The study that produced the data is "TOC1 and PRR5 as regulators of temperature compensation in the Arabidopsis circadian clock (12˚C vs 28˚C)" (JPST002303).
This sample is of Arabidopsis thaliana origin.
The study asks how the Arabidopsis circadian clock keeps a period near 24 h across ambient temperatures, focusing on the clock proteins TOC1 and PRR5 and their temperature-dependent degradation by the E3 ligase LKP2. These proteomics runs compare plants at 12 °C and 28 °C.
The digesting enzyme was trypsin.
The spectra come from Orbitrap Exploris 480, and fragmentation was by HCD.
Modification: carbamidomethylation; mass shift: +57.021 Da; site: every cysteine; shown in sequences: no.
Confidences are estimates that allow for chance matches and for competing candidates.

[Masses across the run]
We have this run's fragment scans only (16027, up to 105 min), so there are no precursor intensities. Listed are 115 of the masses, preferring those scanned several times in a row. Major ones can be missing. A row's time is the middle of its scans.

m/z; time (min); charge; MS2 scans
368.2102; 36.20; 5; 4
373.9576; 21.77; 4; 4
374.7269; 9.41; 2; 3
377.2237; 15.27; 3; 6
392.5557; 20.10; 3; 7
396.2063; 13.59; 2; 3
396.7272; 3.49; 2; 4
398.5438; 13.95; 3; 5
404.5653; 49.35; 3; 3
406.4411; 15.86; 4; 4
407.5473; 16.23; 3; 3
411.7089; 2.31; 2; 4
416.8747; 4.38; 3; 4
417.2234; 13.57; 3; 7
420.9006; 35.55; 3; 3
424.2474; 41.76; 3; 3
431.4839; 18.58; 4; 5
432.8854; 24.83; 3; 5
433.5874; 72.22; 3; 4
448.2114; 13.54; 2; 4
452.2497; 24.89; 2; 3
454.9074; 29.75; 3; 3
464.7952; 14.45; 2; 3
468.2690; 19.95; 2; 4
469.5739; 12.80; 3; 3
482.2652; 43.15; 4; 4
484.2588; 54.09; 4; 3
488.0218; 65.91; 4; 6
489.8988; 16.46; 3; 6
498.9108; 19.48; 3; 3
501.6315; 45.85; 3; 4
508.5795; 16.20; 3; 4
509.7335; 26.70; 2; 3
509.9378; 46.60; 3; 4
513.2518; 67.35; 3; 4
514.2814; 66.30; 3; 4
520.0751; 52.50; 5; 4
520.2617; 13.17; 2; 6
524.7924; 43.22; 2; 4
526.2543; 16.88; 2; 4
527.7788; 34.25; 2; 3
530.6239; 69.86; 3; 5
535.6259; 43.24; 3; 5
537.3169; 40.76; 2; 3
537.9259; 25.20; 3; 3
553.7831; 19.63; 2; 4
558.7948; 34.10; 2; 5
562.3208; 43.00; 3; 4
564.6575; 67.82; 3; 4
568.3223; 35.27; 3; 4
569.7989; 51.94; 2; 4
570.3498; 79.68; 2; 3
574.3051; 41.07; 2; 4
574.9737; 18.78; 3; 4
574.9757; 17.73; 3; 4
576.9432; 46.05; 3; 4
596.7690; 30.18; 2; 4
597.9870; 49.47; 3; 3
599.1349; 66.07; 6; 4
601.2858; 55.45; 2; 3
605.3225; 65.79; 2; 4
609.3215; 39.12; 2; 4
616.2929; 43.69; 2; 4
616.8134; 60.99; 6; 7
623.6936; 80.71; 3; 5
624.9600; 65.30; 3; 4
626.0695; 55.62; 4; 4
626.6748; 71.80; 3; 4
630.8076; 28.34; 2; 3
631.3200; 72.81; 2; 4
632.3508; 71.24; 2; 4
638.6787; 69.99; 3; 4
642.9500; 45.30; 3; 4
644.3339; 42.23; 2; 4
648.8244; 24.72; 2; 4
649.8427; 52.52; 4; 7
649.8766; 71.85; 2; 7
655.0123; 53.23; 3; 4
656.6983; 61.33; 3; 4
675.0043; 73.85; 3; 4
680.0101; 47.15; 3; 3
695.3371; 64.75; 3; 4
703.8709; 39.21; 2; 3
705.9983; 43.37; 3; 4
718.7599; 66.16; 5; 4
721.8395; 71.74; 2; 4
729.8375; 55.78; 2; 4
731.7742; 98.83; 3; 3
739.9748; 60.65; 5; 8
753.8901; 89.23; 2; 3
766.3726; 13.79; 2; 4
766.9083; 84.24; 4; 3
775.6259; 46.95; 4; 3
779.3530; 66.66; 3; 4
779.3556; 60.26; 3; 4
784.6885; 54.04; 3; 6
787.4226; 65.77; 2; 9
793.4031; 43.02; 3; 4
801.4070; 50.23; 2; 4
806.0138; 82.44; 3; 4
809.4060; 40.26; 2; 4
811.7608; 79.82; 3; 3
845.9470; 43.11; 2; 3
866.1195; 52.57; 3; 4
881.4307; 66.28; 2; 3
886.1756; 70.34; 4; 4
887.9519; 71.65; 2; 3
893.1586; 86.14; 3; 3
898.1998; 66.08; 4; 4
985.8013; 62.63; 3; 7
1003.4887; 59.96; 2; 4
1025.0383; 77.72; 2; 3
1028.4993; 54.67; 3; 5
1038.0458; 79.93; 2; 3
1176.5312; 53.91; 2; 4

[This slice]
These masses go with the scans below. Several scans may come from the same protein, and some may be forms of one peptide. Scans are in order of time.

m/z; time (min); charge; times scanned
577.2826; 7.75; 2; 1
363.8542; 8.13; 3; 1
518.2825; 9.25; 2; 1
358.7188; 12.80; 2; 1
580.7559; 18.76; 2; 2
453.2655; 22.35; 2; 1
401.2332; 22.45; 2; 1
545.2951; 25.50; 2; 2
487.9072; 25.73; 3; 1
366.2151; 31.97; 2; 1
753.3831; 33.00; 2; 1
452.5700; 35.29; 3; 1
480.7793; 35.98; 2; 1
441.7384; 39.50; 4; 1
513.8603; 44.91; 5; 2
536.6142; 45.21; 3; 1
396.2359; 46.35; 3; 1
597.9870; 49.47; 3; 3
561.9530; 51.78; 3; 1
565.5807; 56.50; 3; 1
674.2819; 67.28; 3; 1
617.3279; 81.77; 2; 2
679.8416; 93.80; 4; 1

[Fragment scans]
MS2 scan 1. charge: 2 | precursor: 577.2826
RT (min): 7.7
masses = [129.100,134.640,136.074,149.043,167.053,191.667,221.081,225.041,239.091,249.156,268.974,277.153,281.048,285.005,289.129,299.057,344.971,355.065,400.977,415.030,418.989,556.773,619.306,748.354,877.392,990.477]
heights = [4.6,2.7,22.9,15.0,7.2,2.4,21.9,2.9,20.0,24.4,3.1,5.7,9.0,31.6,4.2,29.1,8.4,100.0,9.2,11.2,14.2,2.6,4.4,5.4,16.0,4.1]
Peak identities: a2 249.156, imm Y 136.074, y7 877.392, b2 277.153, y6 748.354, y8 990.477
Best match: YLEESCKPK - 90%
Source protein: Cytochrome b-c1 complex subunit 6-1, mitochondrial (QCR6-1, Q0WWE3)

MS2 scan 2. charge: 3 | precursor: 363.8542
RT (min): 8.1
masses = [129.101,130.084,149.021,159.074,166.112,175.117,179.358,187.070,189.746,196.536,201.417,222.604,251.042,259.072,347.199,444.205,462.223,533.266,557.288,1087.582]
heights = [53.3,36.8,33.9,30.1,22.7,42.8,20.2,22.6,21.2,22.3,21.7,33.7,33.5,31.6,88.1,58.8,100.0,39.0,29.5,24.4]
Peak identities: y4 462.223, y3 347.199, b4 444.205, y1 175.117, y5 533.266, b4++ 222.604, int(AD-CO) 159.074, b5 557.288, int(AD) 187.070
Best match: AKEDLADATR - 99%
Source protein: Vacuolar protein sorting-associated protein 53 A (VPS53, Q0WQF4)

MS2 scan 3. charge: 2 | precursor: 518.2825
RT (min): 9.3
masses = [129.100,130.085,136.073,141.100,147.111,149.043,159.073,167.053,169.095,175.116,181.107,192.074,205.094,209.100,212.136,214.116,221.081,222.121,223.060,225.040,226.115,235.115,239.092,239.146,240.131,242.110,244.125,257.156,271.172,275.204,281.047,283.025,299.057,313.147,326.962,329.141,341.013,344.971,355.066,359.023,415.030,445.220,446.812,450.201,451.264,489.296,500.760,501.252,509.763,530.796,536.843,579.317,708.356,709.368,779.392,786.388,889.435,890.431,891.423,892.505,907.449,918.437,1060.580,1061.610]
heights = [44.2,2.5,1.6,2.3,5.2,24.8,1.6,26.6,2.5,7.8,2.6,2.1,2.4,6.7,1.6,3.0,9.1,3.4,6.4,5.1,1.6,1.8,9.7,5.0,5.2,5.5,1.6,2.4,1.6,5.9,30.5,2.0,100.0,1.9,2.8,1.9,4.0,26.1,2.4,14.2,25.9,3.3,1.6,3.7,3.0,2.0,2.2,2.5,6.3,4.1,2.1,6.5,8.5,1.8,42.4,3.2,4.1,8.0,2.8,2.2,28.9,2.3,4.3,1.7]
Peak identities: y6 779.392, y7 907.449, y5 708.356, y7-NH3 890.431, y1 175.116, y4 579.317, precursor-NH3++ 509.763, b2-NH3 240.131, b2-H2O 239.146, y7-H2O 889.435, y7-H2O++ 445.220, y3 451.264, b2 257.156, int(QAE) 329.141, imm Y 136.073, y2-NH3 271.172
Best match: KQAEQYLR - 99%
Source protein: Proteasome subunit alpha type-2-A (PAB1, O23708) (or a close relative)

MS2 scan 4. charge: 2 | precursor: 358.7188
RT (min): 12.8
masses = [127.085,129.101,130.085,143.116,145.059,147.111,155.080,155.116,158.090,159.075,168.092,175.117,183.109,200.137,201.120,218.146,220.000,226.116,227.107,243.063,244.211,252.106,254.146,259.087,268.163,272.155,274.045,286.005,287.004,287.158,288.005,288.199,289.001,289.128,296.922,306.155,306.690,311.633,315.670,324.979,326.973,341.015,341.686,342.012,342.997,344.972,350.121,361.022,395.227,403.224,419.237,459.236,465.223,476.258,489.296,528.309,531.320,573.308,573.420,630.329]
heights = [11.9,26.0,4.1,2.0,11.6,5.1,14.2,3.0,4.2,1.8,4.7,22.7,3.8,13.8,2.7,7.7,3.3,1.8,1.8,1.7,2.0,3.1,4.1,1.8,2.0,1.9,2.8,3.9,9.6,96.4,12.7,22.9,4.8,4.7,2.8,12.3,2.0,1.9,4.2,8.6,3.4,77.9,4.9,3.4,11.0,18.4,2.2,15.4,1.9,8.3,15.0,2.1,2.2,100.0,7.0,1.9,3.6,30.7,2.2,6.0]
Peak identities: nothing assigned
Best match: not identified

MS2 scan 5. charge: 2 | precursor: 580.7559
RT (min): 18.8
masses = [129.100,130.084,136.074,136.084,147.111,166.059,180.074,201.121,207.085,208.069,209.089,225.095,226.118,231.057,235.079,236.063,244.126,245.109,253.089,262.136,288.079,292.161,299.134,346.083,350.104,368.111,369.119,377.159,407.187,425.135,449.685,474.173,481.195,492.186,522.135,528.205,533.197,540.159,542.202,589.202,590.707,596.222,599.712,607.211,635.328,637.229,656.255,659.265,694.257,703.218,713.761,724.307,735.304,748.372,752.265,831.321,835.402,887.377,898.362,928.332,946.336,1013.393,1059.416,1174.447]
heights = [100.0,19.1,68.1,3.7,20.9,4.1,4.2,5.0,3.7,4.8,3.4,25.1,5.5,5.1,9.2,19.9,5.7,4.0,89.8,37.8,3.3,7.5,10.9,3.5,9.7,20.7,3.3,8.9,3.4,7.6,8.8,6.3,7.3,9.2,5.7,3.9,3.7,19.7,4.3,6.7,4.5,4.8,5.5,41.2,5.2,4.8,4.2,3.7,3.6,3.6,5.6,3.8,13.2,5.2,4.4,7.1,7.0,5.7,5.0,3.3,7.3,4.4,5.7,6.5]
Peak identities: nothing assigned
Best match: no confident match

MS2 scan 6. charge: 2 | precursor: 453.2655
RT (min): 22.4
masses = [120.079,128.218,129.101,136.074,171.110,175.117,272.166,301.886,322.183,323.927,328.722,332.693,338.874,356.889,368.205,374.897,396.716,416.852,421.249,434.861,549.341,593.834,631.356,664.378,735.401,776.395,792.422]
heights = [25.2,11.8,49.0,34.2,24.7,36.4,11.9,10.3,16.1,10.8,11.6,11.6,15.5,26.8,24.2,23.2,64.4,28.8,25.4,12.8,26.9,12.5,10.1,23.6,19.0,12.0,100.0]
Peak identities: y7 792.422, y7++ 396.716, y1 175.117, y4 549.341, y3 421.249, imm F 120.079, b2 171.110, y6++ 368.205, y6 735.401, y2 322.183
Best match: IGADKVFR - 99%
Source protein: Proteasome subunit alpha type-2-A (PAB1, O23708)

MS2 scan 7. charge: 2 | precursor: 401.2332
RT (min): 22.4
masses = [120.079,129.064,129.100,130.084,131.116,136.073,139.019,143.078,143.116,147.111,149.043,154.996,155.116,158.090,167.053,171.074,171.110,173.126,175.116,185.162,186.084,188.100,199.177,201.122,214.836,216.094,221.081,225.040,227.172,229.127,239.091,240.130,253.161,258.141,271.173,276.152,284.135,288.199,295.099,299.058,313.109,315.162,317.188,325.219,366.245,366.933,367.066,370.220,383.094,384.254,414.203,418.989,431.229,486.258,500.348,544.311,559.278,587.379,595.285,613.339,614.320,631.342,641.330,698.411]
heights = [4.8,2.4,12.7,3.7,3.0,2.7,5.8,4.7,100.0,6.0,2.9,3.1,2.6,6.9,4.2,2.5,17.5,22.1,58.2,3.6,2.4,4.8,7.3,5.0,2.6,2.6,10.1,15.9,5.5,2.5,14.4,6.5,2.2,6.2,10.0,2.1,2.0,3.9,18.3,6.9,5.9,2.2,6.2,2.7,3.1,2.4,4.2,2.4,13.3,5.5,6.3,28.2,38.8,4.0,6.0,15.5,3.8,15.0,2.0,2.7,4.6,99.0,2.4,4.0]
Peak identities: a2 143.116, y6 631.342, y1 175.116, y4 431.229, int(IS-CO) 173.126, b2 171.110, y5 544.311, y1-NH3 158.090, b3-H2O 240.130, y4-NH3 414.203, b3 258.141, y3 317.188, int(IS) 201.122, int(AA) 143.078, y6-NH3 614.320, y2-NH3 229.127, int(NA) 186.084, int(SIN) 315.162
Best match: GISINAAR - 99%
Source protein: V-type proton ATPase subunit D (VHA-D, Q9XGM1)

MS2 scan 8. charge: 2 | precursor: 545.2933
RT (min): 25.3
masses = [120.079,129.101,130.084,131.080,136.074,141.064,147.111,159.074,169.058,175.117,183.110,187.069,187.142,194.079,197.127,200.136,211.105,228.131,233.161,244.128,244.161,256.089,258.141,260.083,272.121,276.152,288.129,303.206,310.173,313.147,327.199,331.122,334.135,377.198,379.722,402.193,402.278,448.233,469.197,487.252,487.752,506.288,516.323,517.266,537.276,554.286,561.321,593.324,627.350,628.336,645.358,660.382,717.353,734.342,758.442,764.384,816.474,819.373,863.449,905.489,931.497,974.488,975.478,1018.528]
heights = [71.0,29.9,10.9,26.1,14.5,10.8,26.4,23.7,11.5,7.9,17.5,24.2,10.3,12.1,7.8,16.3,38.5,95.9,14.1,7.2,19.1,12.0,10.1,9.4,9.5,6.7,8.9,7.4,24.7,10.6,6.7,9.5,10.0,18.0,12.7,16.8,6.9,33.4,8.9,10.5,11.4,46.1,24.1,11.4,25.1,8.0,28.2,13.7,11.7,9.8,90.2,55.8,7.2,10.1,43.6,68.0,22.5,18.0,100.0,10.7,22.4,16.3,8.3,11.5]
Peak identities: y6 660.382, y4 448.233, y1-H2O 129.101, y5 561.321, y1 147.111, a2 131.080, b2 159.074, y8 816.474, y9 931.497, y3 377.198, b3-H2O 256.089, y10 1018.528, y1-NH3 130.084, b2-H2O 141.064, y2-H2O 258.141, int(N[+0.9840]GV) 272.121, b4 331.122, int(SN[+0.9840]G) 260.083, y2 276.152
Best match: ASN[+0.9840]GVVIATEK - 99%
Source protein: Proteasome subunit alpha type-2-A (PAB1, O23708) (or a close relative)

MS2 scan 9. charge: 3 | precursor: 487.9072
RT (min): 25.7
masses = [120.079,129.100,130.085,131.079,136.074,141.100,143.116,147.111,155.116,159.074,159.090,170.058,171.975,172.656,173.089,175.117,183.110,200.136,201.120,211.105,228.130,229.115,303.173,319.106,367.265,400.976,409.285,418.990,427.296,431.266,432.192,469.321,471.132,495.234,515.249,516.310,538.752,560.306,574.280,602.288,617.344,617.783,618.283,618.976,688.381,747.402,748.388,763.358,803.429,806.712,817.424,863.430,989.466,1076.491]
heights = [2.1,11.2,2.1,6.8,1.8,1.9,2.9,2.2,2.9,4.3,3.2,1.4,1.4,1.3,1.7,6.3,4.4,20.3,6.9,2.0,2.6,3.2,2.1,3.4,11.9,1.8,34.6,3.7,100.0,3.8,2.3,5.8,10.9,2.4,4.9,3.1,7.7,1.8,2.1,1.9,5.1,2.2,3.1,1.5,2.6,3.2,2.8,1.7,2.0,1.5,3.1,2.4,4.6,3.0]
Peak identities: a2 200.136, y9++ 538.752, y1 175.117, y4 617.344, y8 989.466, y3 431.266, imm W 159.090, y6 817.424, y11++ isotope 618.283, y9 1076.491, b2 228.130, y5 688.381, y8++ 495.234, y11++ 617.783, y2 303.173, b2-NH3 211.105
Best match: NLSASGDEAWKQR - 99%
Source protein: Transportin-1 (TRN1, Q8H0U4)

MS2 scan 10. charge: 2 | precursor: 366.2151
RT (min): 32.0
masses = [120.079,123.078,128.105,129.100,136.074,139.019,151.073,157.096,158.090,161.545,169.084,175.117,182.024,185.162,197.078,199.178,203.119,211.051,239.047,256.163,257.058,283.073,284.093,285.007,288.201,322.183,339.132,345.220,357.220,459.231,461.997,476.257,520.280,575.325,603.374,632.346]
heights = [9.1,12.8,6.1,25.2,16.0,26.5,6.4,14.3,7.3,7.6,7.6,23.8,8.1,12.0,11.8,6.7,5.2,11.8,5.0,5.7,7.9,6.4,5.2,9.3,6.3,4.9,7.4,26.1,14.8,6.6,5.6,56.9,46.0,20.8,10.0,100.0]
Peak identities: y6 632.346, y4 476.257, y3 345.220, a2 129.100, y1 175.117, y5 575.325, b2 157.096, y1-NH3 158.090, y4-NH3 459.231, y2 288.201, b3 256.163
Best match: VGVMGIR - 99%
Source protein: Translocon-associated protein subunit alpha (At2g21160, P45434)

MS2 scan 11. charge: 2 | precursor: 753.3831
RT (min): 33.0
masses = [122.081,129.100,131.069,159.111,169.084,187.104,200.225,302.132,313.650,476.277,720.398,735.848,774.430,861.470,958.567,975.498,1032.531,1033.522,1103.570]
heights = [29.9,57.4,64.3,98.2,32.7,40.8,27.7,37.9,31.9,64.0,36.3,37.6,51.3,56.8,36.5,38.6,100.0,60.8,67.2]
Peak identities: y10 1032.531, a2 159.111, y11 1103.570, y4 476.277, y8 861.470, b2 187.104, b3 302.132
Best match: SVDTAGNSNAITISR - 90%
Source protein: Protein virilizer homolog (VIR, F4J8G7)

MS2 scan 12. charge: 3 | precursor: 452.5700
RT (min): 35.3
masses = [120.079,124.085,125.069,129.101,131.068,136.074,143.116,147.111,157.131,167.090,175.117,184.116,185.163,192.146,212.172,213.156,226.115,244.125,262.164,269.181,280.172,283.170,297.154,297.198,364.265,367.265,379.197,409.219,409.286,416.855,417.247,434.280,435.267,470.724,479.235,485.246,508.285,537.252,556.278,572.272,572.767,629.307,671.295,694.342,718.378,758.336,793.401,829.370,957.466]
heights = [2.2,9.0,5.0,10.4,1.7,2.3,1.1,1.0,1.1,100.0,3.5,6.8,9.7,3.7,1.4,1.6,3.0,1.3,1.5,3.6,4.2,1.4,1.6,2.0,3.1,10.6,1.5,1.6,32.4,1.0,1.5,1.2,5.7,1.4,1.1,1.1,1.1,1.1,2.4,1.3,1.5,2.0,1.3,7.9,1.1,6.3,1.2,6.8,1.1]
Peak identities: a2 185.163, y7 829.370, y6 758.336, y1 175.117, y4 556.278, imm Y 136.074, imm F 120.079, b2 213.156, y8-NH3++ 470.724, y10++ 572.272, y5 671.295, y3 485.246, y8++ 479.235, y8 957.466
Best match: VLADKASDAFYR - 90%
Source protein: Hypersensitive-induced response protein 3 (HIR3, Q9SRH6)

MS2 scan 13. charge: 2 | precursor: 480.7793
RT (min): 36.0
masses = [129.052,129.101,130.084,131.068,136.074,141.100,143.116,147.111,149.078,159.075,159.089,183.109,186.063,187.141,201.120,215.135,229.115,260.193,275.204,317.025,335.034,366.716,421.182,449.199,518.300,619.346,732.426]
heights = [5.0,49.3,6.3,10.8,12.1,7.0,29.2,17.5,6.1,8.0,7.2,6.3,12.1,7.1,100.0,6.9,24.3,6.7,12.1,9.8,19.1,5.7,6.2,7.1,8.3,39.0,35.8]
Peak identities: a2 201.120, y1-H2O 129.101, y5 619.346, y6 732.426, b2 229.115, y1 147.111, y2 275.204, y4 518.300, int(TG) 159.075, imm W 159.089, int(IT-CO) 187.141, int(IT) 215.135, y1-NH3 130.084, y6++ 366.716
Best match: DIITGWKK - 99%
Source protein: Glutamate decarboxylase 1 (GAD1, Q42521)

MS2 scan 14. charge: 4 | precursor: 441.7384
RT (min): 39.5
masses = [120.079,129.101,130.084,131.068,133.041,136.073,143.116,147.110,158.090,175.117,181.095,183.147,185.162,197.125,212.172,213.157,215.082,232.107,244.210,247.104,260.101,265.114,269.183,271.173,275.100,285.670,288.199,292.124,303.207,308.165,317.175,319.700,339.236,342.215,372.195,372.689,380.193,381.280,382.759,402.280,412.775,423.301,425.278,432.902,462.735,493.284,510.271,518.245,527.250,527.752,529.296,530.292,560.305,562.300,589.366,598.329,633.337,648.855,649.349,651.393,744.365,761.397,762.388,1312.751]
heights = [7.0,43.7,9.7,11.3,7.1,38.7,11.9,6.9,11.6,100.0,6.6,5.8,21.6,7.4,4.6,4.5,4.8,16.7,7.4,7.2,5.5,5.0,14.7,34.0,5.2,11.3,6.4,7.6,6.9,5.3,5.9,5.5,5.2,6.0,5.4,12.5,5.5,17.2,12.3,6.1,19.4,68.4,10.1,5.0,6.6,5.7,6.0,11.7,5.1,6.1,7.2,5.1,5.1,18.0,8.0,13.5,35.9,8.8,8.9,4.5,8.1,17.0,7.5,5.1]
Peak identities: y1 175.117, imm Y 136.073, y5 633.337, y4 562.300, y6 761.397, a2 232.107, b5 598.329, y6-NH3++ 372.689, y8-H2O++ 518.245, y1-NH3 158.090, y6-NH3 744.365, a1 133.041, y2 303.207, y7++ 462.735, y3 402.280, y8++ isotope 527.752, y5++ 317.175, b2 260.101, int(KPL) 339.236, y8++ 527.250
Best match: CVKPLLEYQACVKR - 90%
Source protein: Cytochrome b-c1 complex subunit 6-1, mitochondrial (QCR6-1, Q0WWE3) (or a close relative)

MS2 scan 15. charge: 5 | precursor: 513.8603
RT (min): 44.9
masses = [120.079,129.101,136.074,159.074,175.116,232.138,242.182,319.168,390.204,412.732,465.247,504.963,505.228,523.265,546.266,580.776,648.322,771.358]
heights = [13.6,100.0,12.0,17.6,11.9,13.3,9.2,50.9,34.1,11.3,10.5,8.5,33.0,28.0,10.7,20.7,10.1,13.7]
Peak identities: y3 319.168, y4 390.204, y5 505.228, y10++ 523.265, y11++ 580.776, int(AS) 159.074, imm F 120.079, y2 232.138, y1 175.116, b2 242.182
Best match: IKTDKPFGINGSM[+15.9949]DLRDGVDASGR - 90%
Source protein: Photosystem II 10 kDa polypeptide, chloroplastic (PSBR, P27202)

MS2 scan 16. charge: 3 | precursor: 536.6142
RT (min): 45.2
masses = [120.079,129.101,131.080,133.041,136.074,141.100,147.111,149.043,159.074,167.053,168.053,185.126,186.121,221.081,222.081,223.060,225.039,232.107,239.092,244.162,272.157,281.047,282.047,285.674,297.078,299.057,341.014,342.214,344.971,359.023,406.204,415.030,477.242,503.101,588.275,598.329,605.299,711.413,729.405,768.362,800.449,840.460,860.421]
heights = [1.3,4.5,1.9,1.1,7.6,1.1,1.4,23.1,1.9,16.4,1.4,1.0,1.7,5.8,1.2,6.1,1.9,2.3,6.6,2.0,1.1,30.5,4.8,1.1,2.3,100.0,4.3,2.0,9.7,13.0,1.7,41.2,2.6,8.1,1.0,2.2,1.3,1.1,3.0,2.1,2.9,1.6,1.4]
Against scan 14, this peptide measures about 156.10 Da lighter. The peaks in common include that scan's b5. Moved by the same mass: that scan's y4 to 406.204 (y3 here), y5 to 477.242 (y4 here), y6 to 605.299 (y5 here).
Peak identities: imm Y 136.074, y1-H2O 129.101, y4 477.242, a2 232.107, b5 598.329, y6 768.362, y3 406.204, b7 840.460, y1 147.111, y5 605.299, b6 711.413, a1 133.041, y5-NH3 588.275
Best match: CVKPLLEYQACVK - 90%
Source protein: Cytochrome b-c1 complex subunit 6-1, mitochondrial (QCR6-1, Q0WWE3) (or a close relative)

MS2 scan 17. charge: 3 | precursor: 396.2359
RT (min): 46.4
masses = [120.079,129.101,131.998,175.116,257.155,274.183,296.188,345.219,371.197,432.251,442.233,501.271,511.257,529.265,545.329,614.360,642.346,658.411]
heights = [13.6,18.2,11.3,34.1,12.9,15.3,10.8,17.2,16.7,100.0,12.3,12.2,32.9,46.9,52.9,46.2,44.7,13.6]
Peak identities: y4 432.251, y5 545.329, b5 529.265, b6 642.346, y1 175.116, b5-H2O 511.257, y3 345.219, b3 371.197, y2 274.183, y6 658.411, b2-NH3++ 120.079, y2-NH3 257.155, b4 442.233, a5 501.271
Best match: RVDASILSAVR - 99%
Source protein: Vacuolar protein sorting-associated protein 53 A (VPS53, Q0WQF4)

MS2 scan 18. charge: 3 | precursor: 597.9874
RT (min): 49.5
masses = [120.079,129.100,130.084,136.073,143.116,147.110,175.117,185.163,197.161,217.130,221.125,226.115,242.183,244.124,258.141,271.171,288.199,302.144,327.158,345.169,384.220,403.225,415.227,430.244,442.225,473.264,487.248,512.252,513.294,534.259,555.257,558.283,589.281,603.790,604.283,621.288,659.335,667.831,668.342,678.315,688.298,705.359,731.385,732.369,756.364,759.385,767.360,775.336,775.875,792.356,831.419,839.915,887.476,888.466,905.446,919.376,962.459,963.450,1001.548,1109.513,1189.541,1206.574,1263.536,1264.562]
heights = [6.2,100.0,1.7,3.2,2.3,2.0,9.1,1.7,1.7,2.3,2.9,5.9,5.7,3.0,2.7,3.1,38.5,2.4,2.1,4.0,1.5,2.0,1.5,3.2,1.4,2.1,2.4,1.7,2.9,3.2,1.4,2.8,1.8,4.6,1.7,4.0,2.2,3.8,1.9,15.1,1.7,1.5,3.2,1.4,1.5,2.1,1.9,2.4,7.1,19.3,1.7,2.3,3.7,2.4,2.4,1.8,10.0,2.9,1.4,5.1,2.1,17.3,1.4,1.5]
Peak identities: y2 288.199, y7 792.356, y11 1206.574, y6 678.315, y9 962.459, y1 175.117, y14++ 775.875, imm F 120.079, b2 242.183, y11++ 603.790, y5 621.288, y4 534.259, y2-NH3 271.171, int(DK) 244.124, y8 905.446, y7-NH3 775.336, y5-H2O++ 302.144, y15++ 839.915, int(KTDK) 473.264, y11-NH3 1189.541, y3 403.225, y14-NH3++ 767.360, int(PFGI) 415.227, int(TDKP) 442.225
Best match: IKTDKPFGINGSMDLR - 99%
Source protein: Photosystem II 10 kDa polypeptide, chloroplastic (PSBR, P27202)

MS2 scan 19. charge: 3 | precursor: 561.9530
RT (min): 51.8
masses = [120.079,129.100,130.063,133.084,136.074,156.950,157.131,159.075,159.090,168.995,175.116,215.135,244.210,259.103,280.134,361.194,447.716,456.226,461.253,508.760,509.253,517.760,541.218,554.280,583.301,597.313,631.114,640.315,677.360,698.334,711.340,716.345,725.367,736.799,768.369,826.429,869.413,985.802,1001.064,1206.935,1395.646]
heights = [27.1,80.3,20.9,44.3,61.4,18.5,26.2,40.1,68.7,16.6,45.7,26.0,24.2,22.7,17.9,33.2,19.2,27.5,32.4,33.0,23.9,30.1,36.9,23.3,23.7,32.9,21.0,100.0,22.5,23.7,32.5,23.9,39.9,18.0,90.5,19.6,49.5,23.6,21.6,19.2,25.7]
Peak identities: y5 640.315, y7 768.369, y8 869.413, y1 175.116, b2 159.075, y6 711.340, imm F 120.079, y14+++ 509.253, b7 716.345, b7-H2O 698.334, y4 583.301
Best match: TGNKDLSVTGAGFNFR - 90%
Source protein: Vacuolar protein sorting-associated protein 53 A (VPS53, Q0WQF4)

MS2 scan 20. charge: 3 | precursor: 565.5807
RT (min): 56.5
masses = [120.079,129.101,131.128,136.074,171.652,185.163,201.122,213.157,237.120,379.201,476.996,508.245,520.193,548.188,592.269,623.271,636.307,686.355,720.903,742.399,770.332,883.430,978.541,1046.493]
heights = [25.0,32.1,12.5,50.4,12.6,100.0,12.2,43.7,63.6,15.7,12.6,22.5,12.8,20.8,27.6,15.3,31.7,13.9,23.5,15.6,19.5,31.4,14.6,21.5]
Peak identities: a2 237.120, imm Y 136.074, y7 883.430, y9++ 592.269, imm F 120.079, y4 508.245, y8 1046.493, int(YSCH) 548.188, y6 770.332, y3 379.201, y5 623.271
Best match: TYSCHYIFDEGFR - 99%
Source protein: Uncharacterized protein (At2g23390, A0A178W2B7)

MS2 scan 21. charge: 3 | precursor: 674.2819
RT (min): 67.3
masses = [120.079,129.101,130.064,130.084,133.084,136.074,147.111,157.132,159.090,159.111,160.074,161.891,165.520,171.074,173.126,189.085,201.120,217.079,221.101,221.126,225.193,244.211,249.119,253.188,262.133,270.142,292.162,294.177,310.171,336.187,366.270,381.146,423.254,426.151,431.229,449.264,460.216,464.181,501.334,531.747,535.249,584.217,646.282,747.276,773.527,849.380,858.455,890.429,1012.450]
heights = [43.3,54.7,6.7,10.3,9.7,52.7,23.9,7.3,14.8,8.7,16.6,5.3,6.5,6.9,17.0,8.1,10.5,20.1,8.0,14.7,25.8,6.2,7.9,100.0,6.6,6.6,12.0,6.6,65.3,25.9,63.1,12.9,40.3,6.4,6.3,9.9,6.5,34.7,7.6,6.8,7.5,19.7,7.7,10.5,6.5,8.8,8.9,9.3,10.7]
Peak identities: y1-H2O 129.101, imm Y 136.074, imm F 120.079, y1 147.111, b5 584.217, imm W 159.090, y7 1012.450, b6 747.276, y1-NH3 130.084, y6 849.380, y5-NH3 646.282, y4 535.249, y2 262.133
Best match: HCTGQYFDYWQCIDK - 90%
Source protein: Cytochrome b-c1 complex subunit 6-1, mitochondrial (QCR6-1, Q0WWE3)

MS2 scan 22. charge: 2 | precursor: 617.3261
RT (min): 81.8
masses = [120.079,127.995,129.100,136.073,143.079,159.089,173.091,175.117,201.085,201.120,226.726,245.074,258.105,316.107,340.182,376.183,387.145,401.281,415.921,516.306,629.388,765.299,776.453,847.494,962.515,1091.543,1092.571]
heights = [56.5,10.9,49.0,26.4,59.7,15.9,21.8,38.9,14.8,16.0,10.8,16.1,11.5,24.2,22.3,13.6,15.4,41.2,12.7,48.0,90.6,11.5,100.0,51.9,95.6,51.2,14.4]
Peak identities: y6 776.453, y8 962.515, y5 629.388, b2 143.079, imm F 120.079, y7 847.494, y4 516.306, y3 401.281, y1 175.117, int(AED) 316.107, int(AE-CO) 173.091, int(ED) 245.074, b4 387.145, int(AE) 201.085, int(FLD) 376.183
Best match: AAEDAFLDLIR - 99%
Source protein: SCY1-like protein 2 A (SCYL2A, F4I313) (or a close relative)

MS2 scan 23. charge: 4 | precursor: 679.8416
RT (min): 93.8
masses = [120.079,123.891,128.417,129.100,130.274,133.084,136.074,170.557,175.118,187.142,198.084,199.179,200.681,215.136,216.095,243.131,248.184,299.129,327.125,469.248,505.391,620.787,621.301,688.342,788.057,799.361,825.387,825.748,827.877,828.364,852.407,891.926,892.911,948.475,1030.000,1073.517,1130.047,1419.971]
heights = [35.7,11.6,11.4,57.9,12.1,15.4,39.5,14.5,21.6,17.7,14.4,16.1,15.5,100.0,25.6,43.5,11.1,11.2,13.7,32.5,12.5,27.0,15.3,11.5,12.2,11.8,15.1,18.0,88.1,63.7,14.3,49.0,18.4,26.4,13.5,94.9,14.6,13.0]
Peak identities: a2 215.136, y17++ 1073.517, y13++ 827.877, y14++ 891.926, b2 243.131, imm Y 136.074, imm F 120.079, y3 469.248, y9++ 620.787, y15++ 948.475, int(NT) 216.095, y1 175.118, y20+++ 825.387, y18++ 1130.047, int(NT-H2O) 198.084, y6-NH3 852.407, y16++ 1030.000, y12++ 799.361
Best match: LENTISYIKGELDELEREDFFR - 90%
Source protein: V-type proton ATPase subunit D (VHA-D, Q9XGM1)

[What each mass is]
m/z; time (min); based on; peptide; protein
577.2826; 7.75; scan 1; YLEESCKPK; QCR6-1
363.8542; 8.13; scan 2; AKEDLADATR; VPS53
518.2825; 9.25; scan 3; KQAEQYLR; PAB1 (or a close relative)
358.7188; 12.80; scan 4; unlabelled; -
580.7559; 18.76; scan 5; unlabelled; -
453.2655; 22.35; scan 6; IGADKVFR; PAB1
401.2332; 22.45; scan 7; GISINAAR; VHA-D
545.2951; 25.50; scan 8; ASN[+0.9840]GVVIATEK; PAB1 (or a close relative)
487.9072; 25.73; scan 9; NLSASGDEAWKQR; TRN1
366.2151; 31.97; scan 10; VGVMGIR; At2g21160
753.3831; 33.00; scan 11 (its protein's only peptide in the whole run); SVDTAGNSNAITISR; VIR (rests on one peptide)
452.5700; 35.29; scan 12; VLADKASDAFYR; HIR3
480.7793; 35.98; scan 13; DIITGWKK; GAD1
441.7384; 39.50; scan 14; CVKPLLEYQACVKR; QCR6-1 (or a close relative)
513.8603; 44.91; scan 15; IKTDKPFGINGSM[+15.9949]DLRDGVDASGR; PSBR
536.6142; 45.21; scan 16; CVKPLLEYQACVK; QCR6-1 (or a close relative)
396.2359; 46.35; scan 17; RVDASILSAVR; VPS53
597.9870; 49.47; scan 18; IKTDKPFGINGSMDLR; PSBR
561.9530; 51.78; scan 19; TGNKDLSVTGAGFNFR; VPS53
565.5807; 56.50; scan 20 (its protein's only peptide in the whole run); TYSCHYIFDEGFR; Uncharacterized protein (A0A178W2B7) (rests on one peptide)
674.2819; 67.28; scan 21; HCTGQYFDYWQCIDK; QCR6-1
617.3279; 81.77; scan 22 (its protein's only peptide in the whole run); AAEDAFLDLIR; SCYL2A (or a close relative) (rests on one peptide)
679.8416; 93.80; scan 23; LENTISYIKGELDELEREDFFR; VHA-D

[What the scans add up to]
- Scans 1, 14, 16 and 21: 4 peptides of Cytochrome b-c1 complex subunit 6-1, mitochondrial (QCR6-1, Q0WWE3). These scans cover residues 12-34 and 44-58 of its 69 residues. 2 of the peptides could also come from a close relative.
- Scans 2, 17 and 19: 3 peptides of Vacuolar protein sorting-associated protein 53 A (VPS53, Q0WQF4). These scans cover residues 36-46, 55-64 and 374-389 of its 828 residues.
- Scans 3, 6 and 8: 3 peptides of Proteasome subunit alpha type-2-A (PAB1, O23708). These scans cover residues 40-50, 92-99 and 213-220 of its 235 residues. 2 of the peptides could also come from a close relative.
- Scans 7 and 23: 2 peptides of V-type proton ATPase subunit D (VHA-D, Q9XGM1). These scans cover residues 182-203 and 239-246 of its 261 residues.
- Scans 15 and 18: 2 peptides of Photosystem II 10 kDa polypeptide, chloroplastic (PSBR, P27202). These scans cover residues 47-70 of its 140 residues.